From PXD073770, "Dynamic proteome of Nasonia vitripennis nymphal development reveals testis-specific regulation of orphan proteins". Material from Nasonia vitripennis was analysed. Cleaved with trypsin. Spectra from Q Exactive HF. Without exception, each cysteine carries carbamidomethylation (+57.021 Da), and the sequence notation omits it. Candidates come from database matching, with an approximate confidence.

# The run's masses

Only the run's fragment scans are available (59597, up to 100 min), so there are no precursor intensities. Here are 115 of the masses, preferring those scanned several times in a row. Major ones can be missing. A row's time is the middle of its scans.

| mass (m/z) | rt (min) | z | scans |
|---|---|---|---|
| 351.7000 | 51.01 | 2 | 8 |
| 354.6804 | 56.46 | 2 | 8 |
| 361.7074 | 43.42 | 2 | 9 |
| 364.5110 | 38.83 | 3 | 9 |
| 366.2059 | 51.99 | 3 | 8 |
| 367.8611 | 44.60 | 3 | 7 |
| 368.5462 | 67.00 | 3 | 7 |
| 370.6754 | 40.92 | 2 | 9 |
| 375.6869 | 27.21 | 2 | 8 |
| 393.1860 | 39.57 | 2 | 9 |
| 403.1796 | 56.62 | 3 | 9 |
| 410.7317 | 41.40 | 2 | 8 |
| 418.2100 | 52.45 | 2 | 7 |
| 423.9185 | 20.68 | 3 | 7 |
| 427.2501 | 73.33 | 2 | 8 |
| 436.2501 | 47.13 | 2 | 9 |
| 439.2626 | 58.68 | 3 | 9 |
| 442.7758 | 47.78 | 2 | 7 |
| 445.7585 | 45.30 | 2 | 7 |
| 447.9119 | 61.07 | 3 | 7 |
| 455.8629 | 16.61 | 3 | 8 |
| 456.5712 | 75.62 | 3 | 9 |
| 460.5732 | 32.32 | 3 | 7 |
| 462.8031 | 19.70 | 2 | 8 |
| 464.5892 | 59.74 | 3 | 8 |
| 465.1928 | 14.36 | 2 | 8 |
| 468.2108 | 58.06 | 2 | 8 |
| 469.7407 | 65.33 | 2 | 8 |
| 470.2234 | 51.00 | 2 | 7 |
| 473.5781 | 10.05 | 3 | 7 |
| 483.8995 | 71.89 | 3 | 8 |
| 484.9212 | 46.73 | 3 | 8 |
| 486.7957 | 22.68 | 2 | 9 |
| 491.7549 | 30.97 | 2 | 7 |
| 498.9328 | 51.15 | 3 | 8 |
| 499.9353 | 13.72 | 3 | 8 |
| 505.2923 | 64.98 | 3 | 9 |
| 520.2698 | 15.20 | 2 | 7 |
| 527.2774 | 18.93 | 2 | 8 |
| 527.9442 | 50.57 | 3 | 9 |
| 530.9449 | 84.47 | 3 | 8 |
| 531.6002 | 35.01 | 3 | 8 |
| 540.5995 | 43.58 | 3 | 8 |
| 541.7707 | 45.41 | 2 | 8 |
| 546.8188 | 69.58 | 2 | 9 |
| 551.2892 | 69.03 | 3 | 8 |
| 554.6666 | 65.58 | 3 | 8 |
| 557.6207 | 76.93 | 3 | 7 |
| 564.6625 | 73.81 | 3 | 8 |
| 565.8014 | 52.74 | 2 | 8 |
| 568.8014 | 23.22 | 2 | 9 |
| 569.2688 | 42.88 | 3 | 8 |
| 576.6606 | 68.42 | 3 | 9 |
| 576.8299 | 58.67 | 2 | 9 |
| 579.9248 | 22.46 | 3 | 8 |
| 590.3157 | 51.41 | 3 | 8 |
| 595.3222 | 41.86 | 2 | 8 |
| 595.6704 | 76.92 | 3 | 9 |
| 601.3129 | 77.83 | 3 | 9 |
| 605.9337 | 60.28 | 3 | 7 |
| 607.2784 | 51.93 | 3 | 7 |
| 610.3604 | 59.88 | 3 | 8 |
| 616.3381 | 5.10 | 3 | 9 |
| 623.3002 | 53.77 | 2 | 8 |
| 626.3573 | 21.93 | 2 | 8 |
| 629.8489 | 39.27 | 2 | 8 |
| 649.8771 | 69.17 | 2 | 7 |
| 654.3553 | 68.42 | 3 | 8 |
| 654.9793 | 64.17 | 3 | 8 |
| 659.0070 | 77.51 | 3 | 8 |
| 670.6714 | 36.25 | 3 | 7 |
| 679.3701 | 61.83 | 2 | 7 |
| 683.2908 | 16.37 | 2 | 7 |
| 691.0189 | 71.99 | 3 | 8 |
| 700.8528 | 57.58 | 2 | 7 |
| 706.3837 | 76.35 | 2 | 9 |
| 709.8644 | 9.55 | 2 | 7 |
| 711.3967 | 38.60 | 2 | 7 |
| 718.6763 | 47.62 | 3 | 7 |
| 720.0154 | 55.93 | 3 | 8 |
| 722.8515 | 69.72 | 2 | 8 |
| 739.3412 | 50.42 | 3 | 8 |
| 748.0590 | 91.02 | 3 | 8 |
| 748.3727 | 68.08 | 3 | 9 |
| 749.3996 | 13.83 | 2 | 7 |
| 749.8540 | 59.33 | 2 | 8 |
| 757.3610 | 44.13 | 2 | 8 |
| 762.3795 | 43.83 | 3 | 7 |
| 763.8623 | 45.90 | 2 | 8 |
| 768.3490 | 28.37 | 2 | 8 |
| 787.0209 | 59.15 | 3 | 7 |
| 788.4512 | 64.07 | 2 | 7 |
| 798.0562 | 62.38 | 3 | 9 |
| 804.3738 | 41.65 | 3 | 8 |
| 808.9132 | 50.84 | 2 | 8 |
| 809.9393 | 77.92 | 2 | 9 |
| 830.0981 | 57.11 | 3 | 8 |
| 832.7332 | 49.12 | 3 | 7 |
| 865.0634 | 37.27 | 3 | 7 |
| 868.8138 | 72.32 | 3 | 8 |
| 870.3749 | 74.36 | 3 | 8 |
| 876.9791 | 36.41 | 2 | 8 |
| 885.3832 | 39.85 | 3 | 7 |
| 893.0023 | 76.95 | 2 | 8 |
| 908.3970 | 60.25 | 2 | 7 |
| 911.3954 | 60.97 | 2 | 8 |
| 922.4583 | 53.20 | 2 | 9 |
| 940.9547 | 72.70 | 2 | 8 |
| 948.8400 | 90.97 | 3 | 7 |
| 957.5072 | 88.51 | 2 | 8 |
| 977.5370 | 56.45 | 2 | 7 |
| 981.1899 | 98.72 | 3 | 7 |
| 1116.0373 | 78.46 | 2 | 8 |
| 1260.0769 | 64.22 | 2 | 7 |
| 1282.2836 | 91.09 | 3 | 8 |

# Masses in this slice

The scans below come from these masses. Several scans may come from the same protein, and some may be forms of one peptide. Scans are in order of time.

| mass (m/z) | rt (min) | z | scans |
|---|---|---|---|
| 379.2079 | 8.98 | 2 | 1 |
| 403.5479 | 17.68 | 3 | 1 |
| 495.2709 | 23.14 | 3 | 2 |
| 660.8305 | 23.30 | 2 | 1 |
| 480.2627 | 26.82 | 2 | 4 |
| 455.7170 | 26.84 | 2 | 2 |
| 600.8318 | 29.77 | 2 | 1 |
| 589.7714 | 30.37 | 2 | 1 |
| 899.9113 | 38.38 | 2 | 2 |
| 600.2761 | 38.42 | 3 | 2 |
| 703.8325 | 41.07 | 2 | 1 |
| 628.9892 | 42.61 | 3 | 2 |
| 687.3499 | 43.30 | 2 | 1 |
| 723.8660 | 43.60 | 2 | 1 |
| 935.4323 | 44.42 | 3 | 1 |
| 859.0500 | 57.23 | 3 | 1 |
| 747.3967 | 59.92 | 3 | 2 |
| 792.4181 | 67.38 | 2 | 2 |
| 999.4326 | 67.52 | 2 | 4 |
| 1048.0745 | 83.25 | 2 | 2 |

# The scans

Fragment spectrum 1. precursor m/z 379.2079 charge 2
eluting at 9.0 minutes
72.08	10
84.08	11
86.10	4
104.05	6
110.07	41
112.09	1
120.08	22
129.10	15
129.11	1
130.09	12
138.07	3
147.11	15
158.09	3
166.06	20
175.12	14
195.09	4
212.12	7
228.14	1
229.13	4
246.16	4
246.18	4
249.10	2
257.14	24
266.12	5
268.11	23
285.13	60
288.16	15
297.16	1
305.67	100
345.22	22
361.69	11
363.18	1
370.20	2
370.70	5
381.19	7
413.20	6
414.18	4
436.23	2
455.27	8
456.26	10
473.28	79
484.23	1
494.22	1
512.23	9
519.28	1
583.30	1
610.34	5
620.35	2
Assigned peaks: y_1 +K at 147.11, y_2 +V at 246.18, y_6 at 620.35, b_2 +HG at 195.09, b_4 +SV at 381.19, b_5 +M at 512.23, y_1-H2O at 129.10, y_1-NH3 at 130.09, b_4-H2O at 363.18, b_5-H2O at 494.22, a_5 at 484.23, precursor-H2O^2+ at 370.20, V immonium at 72.08, K-NH3 immonium at 84.08, M immonium at 104.05, H immonium at 110.07
Assignment: HGSVMVK
Chance of being right: 0.90
Protein: Methanethiol oxidase (A0A7M7TE00)

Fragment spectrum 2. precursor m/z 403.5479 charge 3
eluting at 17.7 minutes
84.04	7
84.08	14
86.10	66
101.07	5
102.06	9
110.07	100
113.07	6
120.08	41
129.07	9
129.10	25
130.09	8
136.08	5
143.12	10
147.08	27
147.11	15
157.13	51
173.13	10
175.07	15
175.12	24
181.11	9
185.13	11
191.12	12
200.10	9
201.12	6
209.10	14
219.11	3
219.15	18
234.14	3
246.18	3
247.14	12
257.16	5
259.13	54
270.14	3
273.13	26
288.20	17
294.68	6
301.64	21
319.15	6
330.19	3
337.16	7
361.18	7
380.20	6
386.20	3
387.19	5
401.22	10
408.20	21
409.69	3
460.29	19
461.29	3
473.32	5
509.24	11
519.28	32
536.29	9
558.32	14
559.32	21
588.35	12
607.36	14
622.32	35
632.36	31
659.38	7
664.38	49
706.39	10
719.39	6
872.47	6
Assigned peaks: y_1 +R at 175.12, y_5 at 607.36, y_6 +G at 664.38, y_7^2+ +H at 401.22, y_8 +A at 872.47, y_10^2+ +AQ at 536.29, b_2 +HA at 209.10, b_3 +Q at 337.16, b_4 +A at 408.20, b_5^2+ +H at 273.13, b_6^2+ +G at 301.64, y_2-NH3 at 257.16, b_3-H2O at 319.15, b_8-H2O^2+ at 409.69, a_2 at 181.11, a_4 at 380.20, Q-NH3 immonium at 84.04, Q immonium at 101.07, H immonium at 110.07, F immonium at 120.08
Assignment: HAQAHGFSVVR
Chance of being right: 0.99
Protein: Methionine aminopeptidase (100122741, A0A7M7LRJ1)

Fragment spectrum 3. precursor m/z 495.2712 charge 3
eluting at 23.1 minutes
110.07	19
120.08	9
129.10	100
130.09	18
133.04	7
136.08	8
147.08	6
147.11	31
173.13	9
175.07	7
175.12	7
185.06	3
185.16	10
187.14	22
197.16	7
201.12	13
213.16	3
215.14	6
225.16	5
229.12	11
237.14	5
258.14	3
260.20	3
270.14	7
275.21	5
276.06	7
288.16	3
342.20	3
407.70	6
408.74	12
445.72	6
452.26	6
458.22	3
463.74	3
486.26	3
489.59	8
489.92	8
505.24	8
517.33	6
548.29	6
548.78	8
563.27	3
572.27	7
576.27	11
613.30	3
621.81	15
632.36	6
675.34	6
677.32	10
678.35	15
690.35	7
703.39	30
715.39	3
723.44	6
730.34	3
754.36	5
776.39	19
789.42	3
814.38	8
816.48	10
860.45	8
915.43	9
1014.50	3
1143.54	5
Assigned peaks: y_1 +K at 147.11, y_4 +CLQ at 548.29, y_5 +E at 677.32, y_6 +H at 814.38, y_6^2+ at 407.70, y_7 +T at 915.43, y_7^2+ at 458.22, y_8 +V at 1014.50, y_9 +E at 1143.54, y_9^2+ at 572.27, y_10^2+ +V at 621.81, y_11^2+ +L at 678.35, b_9^2+ at 548.78, y_1-H2O at 129.10, y_1-NH3 at 130.09, y_2-NH3 at 258.14, y_9-H2O^2+ at 563.27, y_10-NH3^2+ at 613.30, b_2-NH3 at 225.16, precursor-NH3^3+ at 489.59, int LVE at 342.20, H immonium at 110.07, C(cam) immonium at 133.04, precursor-NH3^3+ isotope at 489.92
Assignment: KLVEVTHECLQK
Chance of being right: 0.99
Protein: Methionine aminopeptidase (100122741, A0A7M7LRJ1)

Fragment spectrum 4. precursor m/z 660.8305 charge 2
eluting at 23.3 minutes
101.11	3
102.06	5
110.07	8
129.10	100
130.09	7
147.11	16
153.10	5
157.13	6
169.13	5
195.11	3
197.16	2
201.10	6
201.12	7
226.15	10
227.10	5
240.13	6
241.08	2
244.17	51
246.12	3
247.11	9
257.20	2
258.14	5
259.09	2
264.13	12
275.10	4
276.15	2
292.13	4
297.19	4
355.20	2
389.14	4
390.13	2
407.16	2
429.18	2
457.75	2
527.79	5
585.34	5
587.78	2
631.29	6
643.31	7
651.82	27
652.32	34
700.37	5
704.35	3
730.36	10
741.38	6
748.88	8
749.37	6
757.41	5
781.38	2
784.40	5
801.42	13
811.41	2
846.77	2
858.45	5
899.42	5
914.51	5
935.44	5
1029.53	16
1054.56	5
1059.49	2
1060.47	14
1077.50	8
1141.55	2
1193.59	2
Assigned peaks: y_1 +K at 147.11, y_2 +P at 244.17, y_5 +RAN at 585.34, y_6 +D at 700.37, y_7 +T at 801.42, y_8 +I at 914.51, y_8^2+ at 457.75, y_9 +D at 1029.53, b_2 +QY at 292.13, b_3 +D at 407.16, b_9 at 1077.50, b_10^2+ +P at 587.78, y_1-H2O at 129.10, y_1-NH3 at 130.09, y_2-H2O at 226.15, y_7-NH3 at 784.40, b_2-NH3 at 275.10, b_3-H2O at 389.14, b_3-NH3 at 390.13, b_9-H2O at 1059.49, b_9-NH3 at 1060.47, a_2 at 264.13, precursor-H2O^2+ at 651.82, precursor-NH3^2+ at 652.32, K immonium at 101.11
Assignment: QYDITDRANPK
Chance of being right: 0.99
Protein: Methanethiol oxidase (A0A7M7TE00)

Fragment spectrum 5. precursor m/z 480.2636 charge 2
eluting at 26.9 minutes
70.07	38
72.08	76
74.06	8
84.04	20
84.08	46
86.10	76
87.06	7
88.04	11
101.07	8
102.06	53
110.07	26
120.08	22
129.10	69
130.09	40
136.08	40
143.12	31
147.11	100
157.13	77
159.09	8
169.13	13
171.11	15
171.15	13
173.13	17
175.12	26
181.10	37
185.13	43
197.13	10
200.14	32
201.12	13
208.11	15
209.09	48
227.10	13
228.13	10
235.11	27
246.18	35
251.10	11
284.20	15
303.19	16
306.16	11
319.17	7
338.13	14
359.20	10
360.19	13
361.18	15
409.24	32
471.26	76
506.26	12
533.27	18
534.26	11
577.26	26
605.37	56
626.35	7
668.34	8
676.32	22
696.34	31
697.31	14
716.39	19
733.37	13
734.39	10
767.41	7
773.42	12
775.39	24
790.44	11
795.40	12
Assigned peaks: y_1 +K at 147.11, y_2 +V at 246.18, y_3 +Y at 409.24, y_5 +PV at 605.37, y_5^2+ at 303.19, y_1-H2O at 129.10, y_1-NH3 at 130.09, y_6-H2O at 716.39, b_2-H2O at 208.11, b_2-NH3 at 209.09, b_3-NH3 at 338.13, b_5-H2O at 533.27, b_5-NH3 at 534.26, b_6-H2O at 696.34, b_6-NH3 at 697.31, b_7-H2O at 795.40, a_1 at 101.07, precursor-H2O^2+ at 471.26, int PV-CO at 169.13, int PV at 197.13, int PE at 227.10, int PVY at 360.19, P immonium at 70.07, V immonium at 72.08, E-H2O immonium at 84.04, K-NH3 immonium at 84.08, E immonium at 102.06, Y immonium at 136.08
Assignment: QPEPVYVK
Chance of being right: 0.98
Protein: Methanethiol oxidase (A0A7M7TE00)
Apparently also in the isolation window: AIVVTDGER (2+), giving y_1 at 175.12, b_2 at 185.13, b_3 at 284.20, y_3 at 361.18, y_5 at 577.26, y_6 at 676.32, y_7 at 775.39

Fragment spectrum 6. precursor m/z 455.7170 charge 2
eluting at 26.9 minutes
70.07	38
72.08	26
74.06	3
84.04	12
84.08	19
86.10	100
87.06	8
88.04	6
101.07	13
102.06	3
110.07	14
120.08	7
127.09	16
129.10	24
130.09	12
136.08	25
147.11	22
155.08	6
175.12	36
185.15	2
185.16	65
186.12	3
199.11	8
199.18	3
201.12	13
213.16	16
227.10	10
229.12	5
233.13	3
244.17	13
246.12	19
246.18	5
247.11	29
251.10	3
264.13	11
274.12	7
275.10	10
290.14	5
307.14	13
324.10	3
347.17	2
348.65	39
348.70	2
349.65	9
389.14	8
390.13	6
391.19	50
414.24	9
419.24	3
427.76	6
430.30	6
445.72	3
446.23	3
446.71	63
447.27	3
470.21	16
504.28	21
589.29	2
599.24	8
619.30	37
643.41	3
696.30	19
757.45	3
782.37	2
Compared with scan 4, this peptide measures about 410.23 Da lighter. Shifted by that mass: that scan's y_5 to 175.12 (y_1 here), y_6 to 290.14 (y_2 here), y_7 to 391.19 (y_3 here), y_8 to 504.28 (y_4 here), y_9 to 619.30 (y_5 here).
Assigned peaks: y_1 +R at 175.12, y_2 +D at 290.14, y_3 +T at 391.19, y_4 +I at 504.28, y_5 +D at 619.30, y_6 +Y at 782.37, b_2-H2O at 274.12, b_2-NH3 at 275.10, b_3-H2O at 389.14, b_3-NH3 at 390.13, a_1 at 101.07, a_2 at 264.13, precursor-H2O^2+ at 446.71, int DI-CO at 201.12, int DI at 229.12, T immonium at 74.06, Q-NH3 immonium at 84.04, L/I immonium at 86.10, D immonium at 88.04, Y immonium at 136.08
Assignment: QYDITDR
Chance of being right: 0.99
Protein: Methanethiol oxidase (A0A7M7TE00)

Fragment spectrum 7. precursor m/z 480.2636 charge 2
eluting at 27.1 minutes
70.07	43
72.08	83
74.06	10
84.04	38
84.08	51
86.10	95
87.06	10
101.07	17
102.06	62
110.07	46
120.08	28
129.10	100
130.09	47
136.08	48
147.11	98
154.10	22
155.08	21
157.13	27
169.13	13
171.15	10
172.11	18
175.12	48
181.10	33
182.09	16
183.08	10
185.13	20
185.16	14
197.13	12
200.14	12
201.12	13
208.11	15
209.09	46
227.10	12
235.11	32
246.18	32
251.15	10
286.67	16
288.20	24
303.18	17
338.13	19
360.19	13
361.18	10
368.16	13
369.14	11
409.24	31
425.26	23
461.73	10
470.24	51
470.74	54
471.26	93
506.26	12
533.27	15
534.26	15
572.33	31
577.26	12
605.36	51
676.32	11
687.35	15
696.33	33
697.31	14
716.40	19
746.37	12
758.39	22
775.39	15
Same precursor as scan 5 and at about the same time. Shared peaks include scan 5's y_1, y_2, y_3, y_5 and y_5^2+.
Assigned peaks: y_1 +K at 147.11, y_2 +V at 246.18, y_3 +Y at 409.24, y_5 +PV at 605.36, y_5^2+ at 303.18, y_1-H2O at 129.10, y_1-NH3 at 130.09, y_6-H2O at 716.40, b_2-H2O at 208.11, b_2-NH3 at 209.09, b_3-NH3 at 338.13, b_5-H2O at 533.27, b_5-NH3 at 534.26, b_6-H2O at 696.33, a_1 at 101.07, precursor-H2O^2+ at 471.26, int PVY at 360.19, P immonium at 70.07, V immonium at 72.08, E-H2O immonium at 84.04, K-NH3 immonium at 84.08, E immonium at 102.06, Y immonium at 136.08
Assignment: QPEPVYVK
Chance of being right: 0.98
Protein: Methanethiol oxidase (A0A7M7TE00)
Apparently also in the isolation window: QAADFHLR (2+), giving y_1 at 175.12, y_2 at 288.20, y_3 at 425.26, y_4 at 572.33, y_5 at 687.35, y_6 at 758.39

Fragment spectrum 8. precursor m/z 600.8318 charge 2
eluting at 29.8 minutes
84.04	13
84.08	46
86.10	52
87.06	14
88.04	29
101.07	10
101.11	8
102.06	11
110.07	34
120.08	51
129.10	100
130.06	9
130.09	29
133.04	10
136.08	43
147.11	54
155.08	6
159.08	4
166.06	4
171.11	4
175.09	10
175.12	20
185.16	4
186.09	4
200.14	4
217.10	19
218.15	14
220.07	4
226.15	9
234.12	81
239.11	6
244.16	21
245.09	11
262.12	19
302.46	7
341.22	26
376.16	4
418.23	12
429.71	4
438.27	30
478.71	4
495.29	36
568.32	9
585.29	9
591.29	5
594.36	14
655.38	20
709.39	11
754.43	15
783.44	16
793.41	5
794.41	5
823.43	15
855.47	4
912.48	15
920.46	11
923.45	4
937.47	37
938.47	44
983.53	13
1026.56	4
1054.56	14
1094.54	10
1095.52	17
Assigned peaks: y_1 +K at 147.11, y_2 +A at 218.15, y_4 +EA at 418.23, b_2 +LG at 171.11, b_7 at 783.44, b_8 +E at 912.48, b_9 +A at 983.53, b_10 +A at 1054.56, y_1-H2O at 129.10, y_1-NH3 at 130.09, y_2-H2O at 200.14, a_10 at 1026.56, E-H2O immonium at 84.04, K-NH3 immonium at 84.08, L/I immonium at 86.10, D immonium at 88.04, K immonium at 101.11, E immonium at 102.06
Assignment: LGREVLDEAAK
Chance of being right: 0.99
Protein: Methionine aminopeptidase (100122741, A0A7M7LRJ1)
Apparently also in the isolation window: NFNNDVGPPPK (2+), giving y_2 at 244.16, b_2 at 262.12, y_3 at 341.22, b_3 at 376.16, y_4 at 438.27, y_5 at 495.29, y_6 at 594.36, y_7 at 709.39, y_8 at 823.43, y_9 at 937.47

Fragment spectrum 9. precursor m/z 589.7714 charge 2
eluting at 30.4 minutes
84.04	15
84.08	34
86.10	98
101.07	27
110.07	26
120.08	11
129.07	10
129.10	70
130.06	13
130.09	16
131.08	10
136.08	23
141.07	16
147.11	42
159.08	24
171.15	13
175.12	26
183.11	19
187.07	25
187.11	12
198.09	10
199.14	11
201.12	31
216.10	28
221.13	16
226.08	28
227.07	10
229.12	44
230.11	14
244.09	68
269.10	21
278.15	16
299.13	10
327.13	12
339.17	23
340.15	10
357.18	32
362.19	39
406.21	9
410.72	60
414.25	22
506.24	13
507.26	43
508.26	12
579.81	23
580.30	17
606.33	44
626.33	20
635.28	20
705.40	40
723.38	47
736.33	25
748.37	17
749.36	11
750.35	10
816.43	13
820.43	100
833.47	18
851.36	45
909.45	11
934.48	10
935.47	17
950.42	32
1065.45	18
Assigned peaks: y_1 +K at 147.11, y_2 +M at 278.15, y_5 +NGG at 506.24, y_6 +E at 635.28, y_7 +T at 736.33, y_8 +D at 851.36, y_9 +V at 950.42, y_10 +D at 1065.45, b_2 +LD at 229.12, y_1-H2O at 129.10, y_1-NH3 at 130.09, a_2 at 201.12, E-H2O immonium at 84.04, K-NH3 immonium at 84.08, L/I immonium at 86.10
Assignment: LDVDTENGGMK
Chance of being right: 0.99
Protein: Methanethiol oxidase (A0A7M7TE00)
Apparently also in the isolation window: QDLPPPDAAPR (2+), giving y_1 at 175.12, b_2 at 244.09, b_3 at 357.18, y_4 at 414.25, y_6 at 626.33, y_7 at 723.38, y_8 at 820.43

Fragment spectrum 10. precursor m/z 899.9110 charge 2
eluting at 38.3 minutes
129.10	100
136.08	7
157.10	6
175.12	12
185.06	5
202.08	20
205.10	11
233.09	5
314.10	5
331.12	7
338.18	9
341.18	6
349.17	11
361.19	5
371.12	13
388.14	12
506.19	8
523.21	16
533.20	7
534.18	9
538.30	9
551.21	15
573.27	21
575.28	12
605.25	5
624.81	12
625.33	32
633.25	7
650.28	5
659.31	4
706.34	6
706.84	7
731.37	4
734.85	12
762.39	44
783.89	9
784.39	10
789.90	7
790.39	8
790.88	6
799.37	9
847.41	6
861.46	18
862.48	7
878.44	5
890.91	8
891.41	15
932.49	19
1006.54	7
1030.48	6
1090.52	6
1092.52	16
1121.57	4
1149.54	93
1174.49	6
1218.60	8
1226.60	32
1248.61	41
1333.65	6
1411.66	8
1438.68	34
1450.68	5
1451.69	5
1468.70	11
Assigned peaks: y_1 +R at 175.12, y_2 +Y at 338.18, y_4 +TV at 538.30, y_5 +S at 625.33, y_6 +H at 762.39, y_7 +V at 861.46, y_8 +A at 932.49, y_9 +C at 1092.52, y_10 +G at 1149.54, y_10^2+ at 575.28, y_11 +V at 1248.61, y_11^2+ at 624.81, y_12 +Y at 1411.66, y_12^2+ at 706.34, y_13 +G at 1468.70, y_13^2+ at 734.85, y_14^2+ +E at 799.37, b_2 +SN at 202.08, b_3 +E at 331.12, b_4 +G at 388.14, b_5 +Y at 551.21, b_6 +V at 650.28, b_11 at 1174.49, y_13-H2O at 1450.68, b_2-NH3 at 185.06, b_3-NH3 at 314.10, b_4-NH3 at 371.12, b_5-H2O at 533.20, b_5-NH3 at 534.18, b_6-NH3 at 633.25, a_5 at 523.21, precursor-H2O^2+ at 890.91, int VG-CO at 129.10, int VG at 157.10, Y immonium at 136.08, y_12^2+ isotope at 706.84, precursor-H2O^2+ isotope at 891.41, y_13-H2O isotope at 1451.69
Assignment: SNEGYVGCAVHSTVYR
Chance of being right: 0.99
Protein: Methanethiol oxidase (A0A7M7TE00)
Apparently also in the isolation window: TMKPDPVGAKDYFKDS (2+), giving b_2 at 233.09, y_3 at 349.17, b_3 at 361.19, b_5 at 573.27, y_9 at 1030.48, y_11 at 1226.60, y_13 at 1438.68

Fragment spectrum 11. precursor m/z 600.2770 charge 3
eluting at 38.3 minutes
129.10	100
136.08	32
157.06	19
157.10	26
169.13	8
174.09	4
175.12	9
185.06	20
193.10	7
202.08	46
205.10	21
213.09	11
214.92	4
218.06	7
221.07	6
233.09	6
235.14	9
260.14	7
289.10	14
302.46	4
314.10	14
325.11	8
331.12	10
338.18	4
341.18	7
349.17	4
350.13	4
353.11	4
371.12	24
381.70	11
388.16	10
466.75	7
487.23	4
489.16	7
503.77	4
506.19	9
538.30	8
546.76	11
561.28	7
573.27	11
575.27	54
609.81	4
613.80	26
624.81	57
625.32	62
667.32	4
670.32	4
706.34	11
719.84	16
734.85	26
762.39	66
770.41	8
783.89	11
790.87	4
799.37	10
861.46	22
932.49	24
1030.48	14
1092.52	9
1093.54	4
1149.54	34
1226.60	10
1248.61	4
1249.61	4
The same neutral mass as scan 10, in a different charge state and at about the same time. Shared peaks include that scan's y_9, y_10, y_10^2+, y_11, y_11^2+, y_12^2+, y_13^2+ and y_14^2+.
Assigned peaks: y_1 +R at 175.12, y_2 +Y at 338.18, y_4 +TV at 538.30, y_5 +S at 625.32, y_6 +H at 762.39, y_6^2+ at 381.70, y_7 +V at 861.46, y_8 +A at 932.49, y_8^2+ at 466.75, y_9 +C at 1092.52, y_9^2+ at 546.76, y_10 +G at 1149.54, y_10^2+ at 575.27, y_11 +V at 1248.61, y_11^2+ at 624.81, y_12^2+ +Y at 706.34, y_13^2+ +G at 734.85, y_14^2+ +E at 799.37, b_2 +SN at 202.08, b_3 +E at 331.12, b_2-NH3 at 185.06, b_3-NH3 at 314.10, b_4-NH3 at 371.12, a_2 at 174.09, int VG-CO at 129.10, int VG at 157.10, int GC at 218.06, int GCA at 289.10, int EGY at 350.13, int VGCA at 388.16, Y immonium at 136.08, y_11 isotope at 1249.61
Assignment: SNEGYVGCAVHSTVYR
Chance of being right: 0.99
Protein: Methanethiol oxidase (A0A7M7TE00)
Apparently also in the isolation window: TMKPDPVGAKDYFKDS (3+), giving b_2 at 233.09, y_3 at 349.17, b_5 at 573.27, b_6 at 670.32, y_9 at 1030.48, y_11 at 1226.60

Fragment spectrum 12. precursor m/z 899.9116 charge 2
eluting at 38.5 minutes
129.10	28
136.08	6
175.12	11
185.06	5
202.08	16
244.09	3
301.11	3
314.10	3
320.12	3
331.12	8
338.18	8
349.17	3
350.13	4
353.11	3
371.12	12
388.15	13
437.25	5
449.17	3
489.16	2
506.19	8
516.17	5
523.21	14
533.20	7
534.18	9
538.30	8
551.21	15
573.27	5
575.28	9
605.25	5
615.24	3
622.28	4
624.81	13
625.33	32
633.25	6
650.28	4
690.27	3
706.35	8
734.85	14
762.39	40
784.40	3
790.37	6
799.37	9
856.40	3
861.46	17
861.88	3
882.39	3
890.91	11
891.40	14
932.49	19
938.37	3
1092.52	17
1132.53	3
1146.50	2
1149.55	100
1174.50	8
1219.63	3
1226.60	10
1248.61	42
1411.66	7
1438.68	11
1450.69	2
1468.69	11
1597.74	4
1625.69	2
Same neutral mass as scan 11, in a different charge state and at about the same time. The peaks in common include that scan's y_9, y_10, y_10^2+, y_11, y_11^2+, y_12^2+, y_13^2+ and y_14^2+.
Assigned peaks: y_1 +R at 175.12, y_2 +Y at 338.18, y_3 +V at 437.25, y_4 +T at 538.30, y_5 +S at 625.33, y_6 +H at 762.39, y_7 +V at 861.46, y_8 +A at 932.49, y_9 +C at 1092.52, y_10 +G at 1149.55, y_10^2+ at 575.28, y_11 +V at 1248.61, y_11^2+ at 624.81, y_12 +Y at 1411.66, y_12^2+ at 706.35, y_13 +G at 1468.69, y_13^2+ at 734.85, y_14 +E at 1597.74, y_14^2+ at 799.37, y_15^2+ +N at 856.40, b_2 +SN at 202.08, b_3 +E at 331.12, b_4 +G at 388.15, b_5 +Y at 551.21, b_6 +V at 650.28, b_9 +GCA at 938.37, b_11 +VH at 1174.50, y_10-NH3 at 1132.53, y_13-H2O at 1450.69, y_14-H2O^2+ at 790.37, b_2-NH3 at 185.06, b_3-NH3 at 314.10, b_4-NH3 at 371.12, b_5-H2O at 533.20, b_5-NH3 at 534.18, b_6-NH3 at 633.25, b_7-NH3 at 690.27, a_5 at 523.21, a_6 at 622.28, a_11 at 1146.50, precursor-H2O^2+ at 890.91, precursor-NH3^2+ at 891.40, int NE at 244.09, int NEG at 301.11, int EGY at 350.13, Y immonium at 136.08
Assignment: SNEGYVGCAVHSTVYR
Chance of being right: 0.99
Protein: Methanethiol oxidase (A0A7M7TE00)
Apparently also in the isolation window: TMKPDPVGAKDYFKDS (2+), giving y_3 at 349.17, b_5 at 573.27, y_11 at 1226.60, y_13 at 1438.68

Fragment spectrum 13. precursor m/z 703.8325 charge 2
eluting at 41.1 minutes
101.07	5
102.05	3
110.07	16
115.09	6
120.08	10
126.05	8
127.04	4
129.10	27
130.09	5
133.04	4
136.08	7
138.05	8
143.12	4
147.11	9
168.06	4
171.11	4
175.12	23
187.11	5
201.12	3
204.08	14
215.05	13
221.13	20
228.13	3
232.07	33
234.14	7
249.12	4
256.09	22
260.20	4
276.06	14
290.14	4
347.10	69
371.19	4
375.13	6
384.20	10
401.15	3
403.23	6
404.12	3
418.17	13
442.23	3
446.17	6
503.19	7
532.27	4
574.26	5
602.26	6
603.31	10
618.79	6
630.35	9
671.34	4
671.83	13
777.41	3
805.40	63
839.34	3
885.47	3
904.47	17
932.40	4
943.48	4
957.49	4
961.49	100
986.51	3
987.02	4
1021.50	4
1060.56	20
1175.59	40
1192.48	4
Assigned peaks: y_1 +R at 175.12, y_2 +D at 290.14, y_3 +I at 403.23, y_4 +E at 532.27, y_5 +A at 603.31, y_7 +TT at 805.40, y_8 +V at 904.47, y_9 +G at 961.49, y_10 +V at 1060.56, y_11 +D at 1175.59, b_2 +AC at 232.07, b_3 +D at 347.10, b_4 +V at 446.17, b_5 +G at 503.19, b_6 +V at 602.26, y_9-H2O at 943.48, a_2 at 204.08, a_4 at 418.17, a_6 at 574.26, int VT at 201.12, int CD at 276.06, int DVGV at 371.19, int CDV at 375.13, E immonium at 102.05, C(cam) immonium at 133.04
Assignment: ACDVGVTTAEIDR
Chance of being right: 0.99
Protein: Methionine aminopeptidase (100122741, A0A7M7LRJ1)

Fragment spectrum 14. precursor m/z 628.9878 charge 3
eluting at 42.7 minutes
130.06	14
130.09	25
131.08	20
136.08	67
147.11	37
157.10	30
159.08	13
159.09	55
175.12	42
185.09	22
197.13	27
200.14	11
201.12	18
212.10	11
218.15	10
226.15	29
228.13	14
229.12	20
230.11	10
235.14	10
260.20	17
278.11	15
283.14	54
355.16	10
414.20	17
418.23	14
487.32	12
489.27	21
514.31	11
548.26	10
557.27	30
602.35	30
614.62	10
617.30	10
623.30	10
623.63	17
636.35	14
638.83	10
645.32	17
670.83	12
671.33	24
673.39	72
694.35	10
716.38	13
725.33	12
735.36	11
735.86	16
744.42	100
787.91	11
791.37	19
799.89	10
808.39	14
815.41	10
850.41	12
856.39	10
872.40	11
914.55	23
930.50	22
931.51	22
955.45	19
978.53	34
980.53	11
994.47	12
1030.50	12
Assigned peaks: y_1 +K at 147.11, y_2 +I at 260.20, y_4 +QV at 487.32, y_5 +D at 602.35, y_6 +A at 673.39, y_7 +A at 744.42, y_8 +W at 930.50, y_14^2+ at 787.91, b_8 at 955.45, y_1-NH3 at 130.09, a_2 at 283.14, int ADQV at 414.20, Y immonium at 136.08, W immonium at 159.09, y_8 isotope at 931.51
Assignment: FYKKDDGTWAADQVIK
Chance of being right: 0.99
Protein: Methanethiol oxidase (A0A7M7TE00)

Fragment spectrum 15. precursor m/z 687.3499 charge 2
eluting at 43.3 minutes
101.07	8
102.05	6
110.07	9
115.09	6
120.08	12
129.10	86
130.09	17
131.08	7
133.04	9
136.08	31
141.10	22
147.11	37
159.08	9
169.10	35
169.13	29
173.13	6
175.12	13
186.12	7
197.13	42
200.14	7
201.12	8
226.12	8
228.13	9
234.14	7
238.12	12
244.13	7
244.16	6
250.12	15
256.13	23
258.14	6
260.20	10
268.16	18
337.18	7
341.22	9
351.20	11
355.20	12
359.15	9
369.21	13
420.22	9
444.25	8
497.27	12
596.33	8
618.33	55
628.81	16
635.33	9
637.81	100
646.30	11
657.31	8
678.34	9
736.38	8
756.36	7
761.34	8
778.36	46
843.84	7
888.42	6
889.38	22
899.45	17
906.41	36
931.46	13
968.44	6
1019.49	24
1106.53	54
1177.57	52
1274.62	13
Assigned peaks: y_1 +K at 147.11, y_2 +L at 260.20, y_3 +C at 420.22, y_5 +PT at 618.33, y_6 +C at 778.36, y_7 +Q at 906.41, y_8 +L at 1019.49, y_9 +S at 1106.53, y_10 +A at 1177.57, y_11 +P at 1274.62, y_11^2+ at 637.81, b_2 +VP at 197.13, b_3 +A at 268.16, b_4 +S at 355.20, b_6 +LQ at 596.33, b_7 +C at 756.36, y_1-H2O at 129.10, y_1-NH3 at 130.09, y_6-NH3 at 761.34, y_7-NH3 at 889.38, y_11-H2O^2+ at 628.81, b_4-H2O at 337.18, a_2 at 169.13, precursor-H2O^2+ at 678.34, int AS-CO at 131.08, int PA-CO at 141.10, int AS at 159.08, int PA at 169.10, int SL-CO at 173.13, int SL at 201.12, int PAS-H2O at 238.12, int PAS at 256.13, int PASL at 369.21, int PASLQ at 497.27, Q immonium at 101.07, C(cam) immonium at 133.04
Assignment: VPASLQCPTCLK
Chance of being right: 0.99
Protein: Methionine aminopeptidase (100122741, A0A7M7LRJ1)

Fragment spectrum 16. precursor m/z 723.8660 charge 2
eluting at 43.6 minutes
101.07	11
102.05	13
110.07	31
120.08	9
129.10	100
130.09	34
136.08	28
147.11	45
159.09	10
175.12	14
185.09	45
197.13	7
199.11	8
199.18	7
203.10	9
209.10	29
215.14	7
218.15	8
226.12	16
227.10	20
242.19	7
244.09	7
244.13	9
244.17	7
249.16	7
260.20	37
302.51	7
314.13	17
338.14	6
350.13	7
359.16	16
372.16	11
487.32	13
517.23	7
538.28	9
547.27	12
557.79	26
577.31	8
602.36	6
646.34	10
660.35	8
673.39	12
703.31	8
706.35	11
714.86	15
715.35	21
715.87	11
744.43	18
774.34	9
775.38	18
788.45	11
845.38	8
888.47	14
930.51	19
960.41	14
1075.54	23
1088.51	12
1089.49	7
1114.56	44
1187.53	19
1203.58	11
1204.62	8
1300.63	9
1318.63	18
Against scan 14, this peptide measures about 438.22 Da lighter. The peaks in common include that scan's y_1, y_2, y_4, y_5, y_6, y_7 and y_8. Moved by the same mass: scan 14's b_8 to 517.23 (b_5 here).
Assigned peaks: y_1 +K at 147.11, y_2 +I at 260.20, y_4 +QV at 487.32, y_5 +D at 602.36, y_6 +A at 673.39, y_7 +A at 744.43, y_8 +W at 930.51, y_12 at 1318.63, b_2 +KD at 244.13, b_3 +D at 359.16, b_5 +GT at 517.23, b_6 +W at 703.31, b_7 +A at 774.34, b_8 +A at 845.38, b_9 +D at 960.41, b_11 +QV at 1187.53, b_12 +I at 1300.63, y_1-H2O at 129.10, y_1-NH3 at 130.09, y_2-H2O at 242.19, b_2-H2O at 226.12, b_2-NH3 at 227.10, precursor-H2O^2+ at 714.86, precursor-NH3^2+ at 715.35, Q immonium at 101.07, W immonium at 159.09
Assignment: KDDGTWAADQVIK
Chance of being right: 0.99
Protein: Methanethiol oxidase (A0A7M7TE00)

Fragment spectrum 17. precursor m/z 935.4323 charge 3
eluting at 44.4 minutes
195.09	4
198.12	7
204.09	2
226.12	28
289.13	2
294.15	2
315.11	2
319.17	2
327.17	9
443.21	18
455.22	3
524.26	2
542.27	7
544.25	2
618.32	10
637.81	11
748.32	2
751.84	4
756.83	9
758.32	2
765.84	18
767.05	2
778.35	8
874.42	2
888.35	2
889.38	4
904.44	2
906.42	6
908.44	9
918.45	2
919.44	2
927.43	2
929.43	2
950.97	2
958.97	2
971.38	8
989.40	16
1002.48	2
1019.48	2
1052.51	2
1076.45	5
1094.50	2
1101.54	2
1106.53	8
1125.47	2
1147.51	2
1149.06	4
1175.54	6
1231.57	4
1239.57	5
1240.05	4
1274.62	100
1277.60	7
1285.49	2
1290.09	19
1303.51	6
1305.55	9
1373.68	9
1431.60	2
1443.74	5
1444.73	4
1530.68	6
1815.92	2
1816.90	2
Relative to scan 15, the neutral mass is about 1430.59 Da heavier. Shared peaks include scan 15's y_5, y_6, y_7, y_8, y_9, y_11 and y_11^2+.
Assigned peaks: y_5 at 618.32, y_6 +C at 778.35, y_7 +Q at 906.42, y_8 +L at 1019.48, y_9 +S at 1106.53, y_11 +PA at 1274.62, y_11^2+ at 637.81, y_12 +V at 1373.68, y_16 at 1815.92, y_16^2+ at 908.44, y_17^2+ +T at 958.97, y_21^2+ at 1175.54, y_22^2+ +Q at 1239.57, y_23^2+ +T at 1290.09, b_2 +PQ at 226.12, b_3 +T at 327.17, b_4 +Q at 455.22, b_8 at 888.35, b_9 +T at 989.40, b_12 +PGC at 1303.51, b_13 +K at 1431.60, b_14 +V at 1530.68, b_14^2+ at 765.84, y_7-NH3 at 889.38, y_8-NH3 at 1002.48, y_19-H2O^2+ at 1094.50, b_9-H2O at 971.38, b_11-H2O at 1125.47, b_12-H2O at 1285.49, b_14-H2O^2+ at 756.83, a_2 at 198.12, precursor-H2O^3+ at 929.43, int CK at 289.13, int PGC at 315.11, int PGCK at 443.21, int PGCKV at 542.27
Assignment: PQTQGSCETPGCKVPASLQCPTCLK
Chance of being right: 0.99
Protein: Methionine aminopeptidase (100122741, A0A7M7LRJ1)

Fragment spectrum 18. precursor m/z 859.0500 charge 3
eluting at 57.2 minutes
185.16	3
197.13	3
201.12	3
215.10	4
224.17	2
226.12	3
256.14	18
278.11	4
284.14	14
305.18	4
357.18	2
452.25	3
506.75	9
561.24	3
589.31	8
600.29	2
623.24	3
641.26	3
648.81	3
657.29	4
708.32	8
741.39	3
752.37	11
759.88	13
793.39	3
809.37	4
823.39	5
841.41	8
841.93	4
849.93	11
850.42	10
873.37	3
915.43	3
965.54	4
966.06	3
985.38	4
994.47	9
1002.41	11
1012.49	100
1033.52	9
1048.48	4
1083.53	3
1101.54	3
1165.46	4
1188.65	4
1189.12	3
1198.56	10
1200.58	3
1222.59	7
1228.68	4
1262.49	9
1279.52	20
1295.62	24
Assigned peaks: y_3 +TGK at 305.18, y_4 +F at 452.25, y_5 +H at 589.31, y_6 +Y at 752.37, y_7 +Y at 915.43, y_8 +P at 1012.49, y_8^2+ at 506.75, y_9 +W at 1198.56, y_10 +P at 1295.62, b_6 at 657.29, b_8 +SE at 873.37, b_9 +E at 1002.41, b_10 +Y at 1165.46, b_11 +N at 1279.52, y_8-H2O at 994.47, b_9-NH3 at 985.38, b_11-NH3 at 1262.49, int PW-CO at 256.14, int YN at 278.11, int PW at 284.14, int YNPW at 561.24, int PYYHF at 708.32
Assignment: GDNKNQSEEYNPWPYYHFTGK isolated at M+1
Chance of being right: 0.99
Protein: Methionine aminopeptidase (100122741, A0A7M7LRJ1)

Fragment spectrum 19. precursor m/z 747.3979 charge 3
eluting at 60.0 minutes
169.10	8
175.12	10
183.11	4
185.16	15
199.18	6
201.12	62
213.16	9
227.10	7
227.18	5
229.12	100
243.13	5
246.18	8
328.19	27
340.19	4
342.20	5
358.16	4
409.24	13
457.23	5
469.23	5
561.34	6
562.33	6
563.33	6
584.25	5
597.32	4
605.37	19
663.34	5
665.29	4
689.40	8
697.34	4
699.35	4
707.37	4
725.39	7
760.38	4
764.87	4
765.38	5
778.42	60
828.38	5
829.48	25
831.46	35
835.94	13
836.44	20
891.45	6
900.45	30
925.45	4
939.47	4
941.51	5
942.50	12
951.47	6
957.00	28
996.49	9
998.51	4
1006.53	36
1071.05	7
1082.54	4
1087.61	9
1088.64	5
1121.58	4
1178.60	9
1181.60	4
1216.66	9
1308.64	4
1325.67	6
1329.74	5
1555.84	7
Relative to scan 5, this peptide measures about 1280.66 Da heavier. The peaks in common include that scan's y_2, y_3 and y_5.
Assigned peaks: y_2 +VK at 246.18, y_3 +Y at 409.24, y_5 +PV at 605.37, y_7 +PE at 831.46, y_9 +KQ at 1087.61, y_10 +E at 1216.66, y_11 +L at 1329.74, y_13 +PE at 1555.84, y_13^2+ at 778.42, y_14^2+ +D at 835.94, y_15^2+ +E at 900.45, y_16^2+ +L at 957.00, y_17^2+ +V at 1006.53, y_18^2+ +E at 1071.05, b_2 +VE at 229.12, b_3 +V at 328.19, y_8-H2O at 941.51, y_8-NH3 at 942.50, y_15-H2O^2+ at 891.45, a_2 at 201.12, int VL-CO at 185.16, int VL at 213.16, int PE at 227.10, int LE at 243.13, int PEL at 340.19, int EVL at 342.20, int LED at 358.16, int VLED at 457.23, int PELE at 469.23, int PELEK at 597.32, int PELEKQ at 725.39, y_14^2+ isotope at 836.44
Assignment: VEVLEDPELEKQPEPVYVK
Chance of being right: 0.99
Protein: Methanethiol oxidase (A0A7M7TE00)

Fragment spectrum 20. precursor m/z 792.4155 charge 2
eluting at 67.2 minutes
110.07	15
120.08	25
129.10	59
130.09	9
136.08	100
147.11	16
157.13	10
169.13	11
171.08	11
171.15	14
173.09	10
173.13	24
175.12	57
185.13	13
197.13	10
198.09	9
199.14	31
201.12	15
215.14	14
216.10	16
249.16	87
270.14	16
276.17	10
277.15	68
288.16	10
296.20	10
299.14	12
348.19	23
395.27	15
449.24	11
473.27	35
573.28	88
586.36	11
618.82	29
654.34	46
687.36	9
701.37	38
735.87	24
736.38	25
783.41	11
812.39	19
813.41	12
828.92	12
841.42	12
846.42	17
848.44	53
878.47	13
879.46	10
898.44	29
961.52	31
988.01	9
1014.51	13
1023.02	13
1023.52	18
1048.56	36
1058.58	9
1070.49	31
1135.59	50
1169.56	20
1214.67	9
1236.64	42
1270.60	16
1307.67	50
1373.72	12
Assigned peaks: y_1 +R at 175.12, y_4 +PWD at 573.28, y_5 +K at 701.37, y_6 +F at 848.44, y_7 +L at 961.52, y_8 +S at 1048.56, y_9 +S at 1135.59, y_10 +T at 1236.64, y_10^2+ at 618.82, y_11 +A at 1307.67, y_11^2+ at 654.34, y_12^2+ +Y at 735.87, b_2 +LY at 277.15, b_3 +A at 348.19, b_4 +T at 449.24, a_2 at 249.16, precursor-H2O^2+ at 783.41, int AT at 173.09, int SL-CO at 173.13, int SL at 201.12, int SSL-H2O at 270.14, int FK at 276.17, int SSL at 288.16, F immonium at 120.08, Y immonium at 136.08, y_12^2+ isotope at 736.38
Assignment: LYATSSLFKPWDR
Chance of being right: 0.99
Protein: Methanethiol oxidase (A0A7M7TE00)
Apparently also in the isolation window: VVITVGDGPGFYTTR (2+), giving b_2 at 199.14, y_7 at 841.42, y_8 at 898.44, y_10 at 1070.49, y_11 at 1169.56, y_12 at 1270.60

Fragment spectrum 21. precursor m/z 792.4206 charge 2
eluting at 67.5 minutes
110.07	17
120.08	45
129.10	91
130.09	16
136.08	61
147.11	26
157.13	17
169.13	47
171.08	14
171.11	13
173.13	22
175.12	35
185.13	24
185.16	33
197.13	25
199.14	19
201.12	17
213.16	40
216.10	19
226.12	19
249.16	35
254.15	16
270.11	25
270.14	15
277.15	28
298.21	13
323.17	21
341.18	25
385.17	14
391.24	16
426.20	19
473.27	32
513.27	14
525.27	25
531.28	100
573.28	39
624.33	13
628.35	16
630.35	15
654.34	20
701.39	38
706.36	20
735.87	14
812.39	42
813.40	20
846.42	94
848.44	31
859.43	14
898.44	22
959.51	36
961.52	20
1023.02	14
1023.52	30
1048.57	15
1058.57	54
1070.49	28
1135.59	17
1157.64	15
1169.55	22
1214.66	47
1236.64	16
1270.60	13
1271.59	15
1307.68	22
Same precursor as scan 20 and at about the same time. Shared peaks include scan 20's y_6, y_7, y_8, y_9, y_10, y_11, y_11^2+ and y_12^2+.
Assigned peaks: y_1 +R at 175.12, y_4 +PWD at 573.28, y_6 +FK at 848.44, y_7 +L at 961.52, y_8 +S at 1048.57, y_9 +S at 1135.59, y_10 +T at 1236.64, y_11 +A at 1307.68, y_11^2+ at 654.34, y_12^2+ +Y at 735.87, b_2 +LY at 277.15, a_2 at 249.16, F immonium at 120.08, Y immonium at 136.08
Assignment: LYATSSLFKPWDR
Chance of being right: 0.90
Protein: Methanethiol oxidase (A0A7M7TE00)
Apparently also in the isolation window: DGPVGVVIPVEGTTDK (2+), giving y_1 at 147.11, b_3 at 270.11, b_5 at 426.20, b_6 at 525.27, b_7 at 624.33, y_8 at 846.42, y_9 at 959.51, y_10 at 1058.57, y_11 at 1157.64, y_12 at 1214.66

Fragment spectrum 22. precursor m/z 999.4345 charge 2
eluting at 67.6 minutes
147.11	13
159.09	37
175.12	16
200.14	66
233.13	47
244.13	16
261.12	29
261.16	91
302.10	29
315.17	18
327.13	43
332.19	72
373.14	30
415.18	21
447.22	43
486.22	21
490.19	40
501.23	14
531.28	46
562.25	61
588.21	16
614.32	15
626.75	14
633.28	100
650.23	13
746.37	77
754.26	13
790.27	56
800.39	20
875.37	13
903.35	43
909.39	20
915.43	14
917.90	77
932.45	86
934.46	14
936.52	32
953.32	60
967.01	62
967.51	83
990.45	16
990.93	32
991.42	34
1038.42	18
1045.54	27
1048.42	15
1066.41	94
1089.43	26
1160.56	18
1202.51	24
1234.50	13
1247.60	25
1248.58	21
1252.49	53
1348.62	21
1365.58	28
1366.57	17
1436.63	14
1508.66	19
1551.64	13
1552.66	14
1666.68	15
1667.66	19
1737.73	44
Assigned peaks: y_2 +KN at 261.16, y_3 +A at 332.19, y_4 +D at 447.22, y_5 +D at 562.25, y_6 +A at 633.28, y_7 +L at 746.37, y_8 +W at 932.45, y_9 +I at 1045.54, y_10 +D at 1160.56, y_11 +S at 1247.60, y_12 +T at 1348.62, y_13 +C at 1508.66, y_17^2+ at 917.90, b_2 +YP at 261.12, b_5 +GGD at 490.19, b_6 +C at 650.23, b_9 +TSD at 953.32, b_10 +I at 1066.41, b_11 +W at 1252.49, b_12 +L at 1365.58, b_13 +A at 1436.63, b_14 +D at 1551.64, b_15 +D at 1666.68, b_16 +A at 1737.73, y_2-NH3 at 244.13, y_3-NH3 at 315.17, y_8-NH3 at 915.43, y_17-NH3^2+ at 909.39, b_10-H2O at 1048.42, b_11-H2O at 1234.50, a_2 at 233.13, a_10 at 1038.42, precursor-NH3^2+ at 990.93, int AK at 200.14, int ADD at 302.10, int PGGD at 327.13, int ADDA at 373.14, int LADD at 415.18, int PGGDCT at 588.21, W immonium at 159.09
Assignment: YPGGDCTSDIWLADDAKN
Chance of being right: 0.99
Protein: Methanethiol oxidase (A0A7M7TE00)

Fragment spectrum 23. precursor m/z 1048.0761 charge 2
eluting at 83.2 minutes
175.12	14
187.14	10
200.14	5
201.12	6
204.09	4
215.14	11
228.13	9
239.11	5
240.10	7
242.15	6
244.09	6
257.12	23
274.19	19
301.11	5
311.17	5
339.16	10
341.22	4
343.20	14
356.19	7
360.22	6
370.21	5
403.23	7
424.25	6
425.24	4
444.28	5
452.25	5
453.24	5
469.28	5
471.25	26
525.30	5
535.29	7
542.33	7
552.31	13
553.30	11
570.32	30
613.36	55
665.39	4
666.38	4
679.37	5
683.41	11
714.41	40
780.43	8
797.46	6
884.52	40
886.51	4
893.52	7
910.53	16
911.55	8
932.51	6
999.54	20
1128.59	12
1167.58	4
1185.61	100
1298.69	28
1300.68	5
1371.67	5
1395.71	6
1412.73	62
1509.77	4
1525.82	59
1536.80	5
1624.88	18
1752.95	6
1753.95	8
Assigned peaks: y_1 +R at 175.12, y_2 +V at 274.19, y_3 +E at 403.23, y_5 +PL at 613.36, y_6 +T at 714.41, y_8 +GI at 884.52, y_9 +D at 999.54, y_10 +E at 1128.59, y_11 +G at 1185.61, y_12 +L at 1298.69, y_13 +N at 1412.73, y_14 +I at 1525.82, y_15 +V at 1624.88, y_16 +Q at 1752.95, b_2 +TL at 215.14, b_3 +Q at 343.20, b_4 +Q at 471.25, b_5 +V at 570.32, b_7 +IN at 797.46, b_8 +L at 910.53, y_13-NH3 at 1395.71, b_4-H2O at 453.24, b_5-H2O at 552.31, b_5-NH3 at 553.30, b_6-H2O at 665.39, b_6-NH3 at 666.38, b_7-NH3 at 780.43, a_2 at 187.14, a_5 at 542.33, int QV-CO at 200.14, int QV at 228.13, int LQ at 242.15, int QQ at 257.12, int QVI at 341.22, int QQV at 356.19, int LQQ at 370.21, int LQQV at 469.28, y_16 isotope at 1753.95
Assignment: TLQQVINLGEDGITPLEVR
Chance of being right: 0.99
Protein: Methanethiol oxidase (A0A7M7TE00)

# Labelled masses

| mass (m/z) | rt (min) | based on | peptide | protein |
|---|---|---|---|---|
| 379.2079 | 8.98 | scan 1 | HGSVMVK | Methanethiol oxidase (A0A7M7TE00) |
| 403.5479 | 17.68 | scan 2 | HAQAHGFSVVR | Methionine aminopeptidase (A0A7M7LRJ1) |
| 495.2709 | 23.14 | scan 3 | KLVEVTHECLQK | Methionine aminopeptidase (A0A7M7LRJ1) |
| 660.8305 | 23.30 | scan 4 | QYDITDRANPK | Methanethiol oxidase (A0A7M7TE00) |
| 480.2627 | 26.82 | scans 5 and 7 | QPEPVYVK | Methanethiol oxidase (A0A7M7TE00) |
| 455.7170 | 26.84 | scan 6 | QYDITDR | Methanethiol oxidase (A0A7M7TE00) |
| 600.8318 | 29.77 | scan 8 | LGREVLDEAAK | Methionine aminopeptidase (A0A7M7LRJ1) |
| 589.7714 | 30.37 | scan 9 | LDVDTENGGMK | Methanethiol oxidase (A0A7M7TE00) |
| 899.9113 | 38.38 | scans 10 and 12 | SNEGYVGCAVHSTVYR | Methanethiol oxidase (A0A7M7TE00) |
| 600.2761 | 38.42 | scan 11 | SNEGYVGCAVHSTVYR | Methanethiol oxidase (A0A7M7TE00) |
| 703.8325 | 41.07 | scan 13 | ACDVGVTTAEIDR | Methionine aminopeptidase (A0A7M7LRJ1) |
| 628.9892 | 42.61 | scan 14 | FYKKDDGTWAADQVIK | Methanethiol oxidase (A0A7M7TE00) |
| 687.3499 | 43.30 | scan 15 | VPASLQCPTCLK | Methionine aminopeptidase (A0A7M7LRJ1) |
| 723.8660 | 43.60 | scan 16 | KDDGTWAADQVIK | Methanethiol oxidase (A0A7M7TE00) |
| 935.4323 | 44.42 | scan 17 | PQTQGSCETPGCKVPASLQCPTCLK | Methionine aminopeptidase (A0A7M7LRJ1) |
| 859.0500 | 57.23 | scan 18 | GDNKNQSEEYNPWPYYHFTGK isolated at M+1 | Methionine aminopeptidase (A0A7M7LRJ1) |
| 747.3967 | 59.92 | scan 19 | VEVLEDPELEKQPEPVYVK | Methanethiol oxidase (A0A7M7TE00) |
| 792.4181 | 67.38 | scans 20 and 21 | LYATSSLFKPWDR | Methanethiol oxidase (A0A7M7TE00) |
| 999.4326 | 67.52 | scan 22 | YPGGDCTSDIWLADDAKN | Methanethiol oxidase (A0A7M7TE00) |
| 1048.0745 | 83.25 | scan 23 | TLQQVINLGEDGITPLEVR | Methanethiol oxidase (A0A7M7TE00) |

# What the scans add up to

- Scans 1, 4, 5, 6, 7, 9, 10, 11, 12, 14, 16, 19, 20, 21, 22 and 23: 12 peptides of Methanethiol oxidase (A0A7M7TE00). These scans cover residues 239-257, 264-295, 337-347, 364-382, 402-414, 423-440 and 464-481 of its 481 residues.
- Scans 2, 3, 8, 13, 15, 17 and 18: 7 peptides of Methionine aminopeptidase (100122741, A0A7M7LRJ1). These scans cover residues 2-26, 56-76, 134-157, 236-247 and 268-278 of its 376 residues.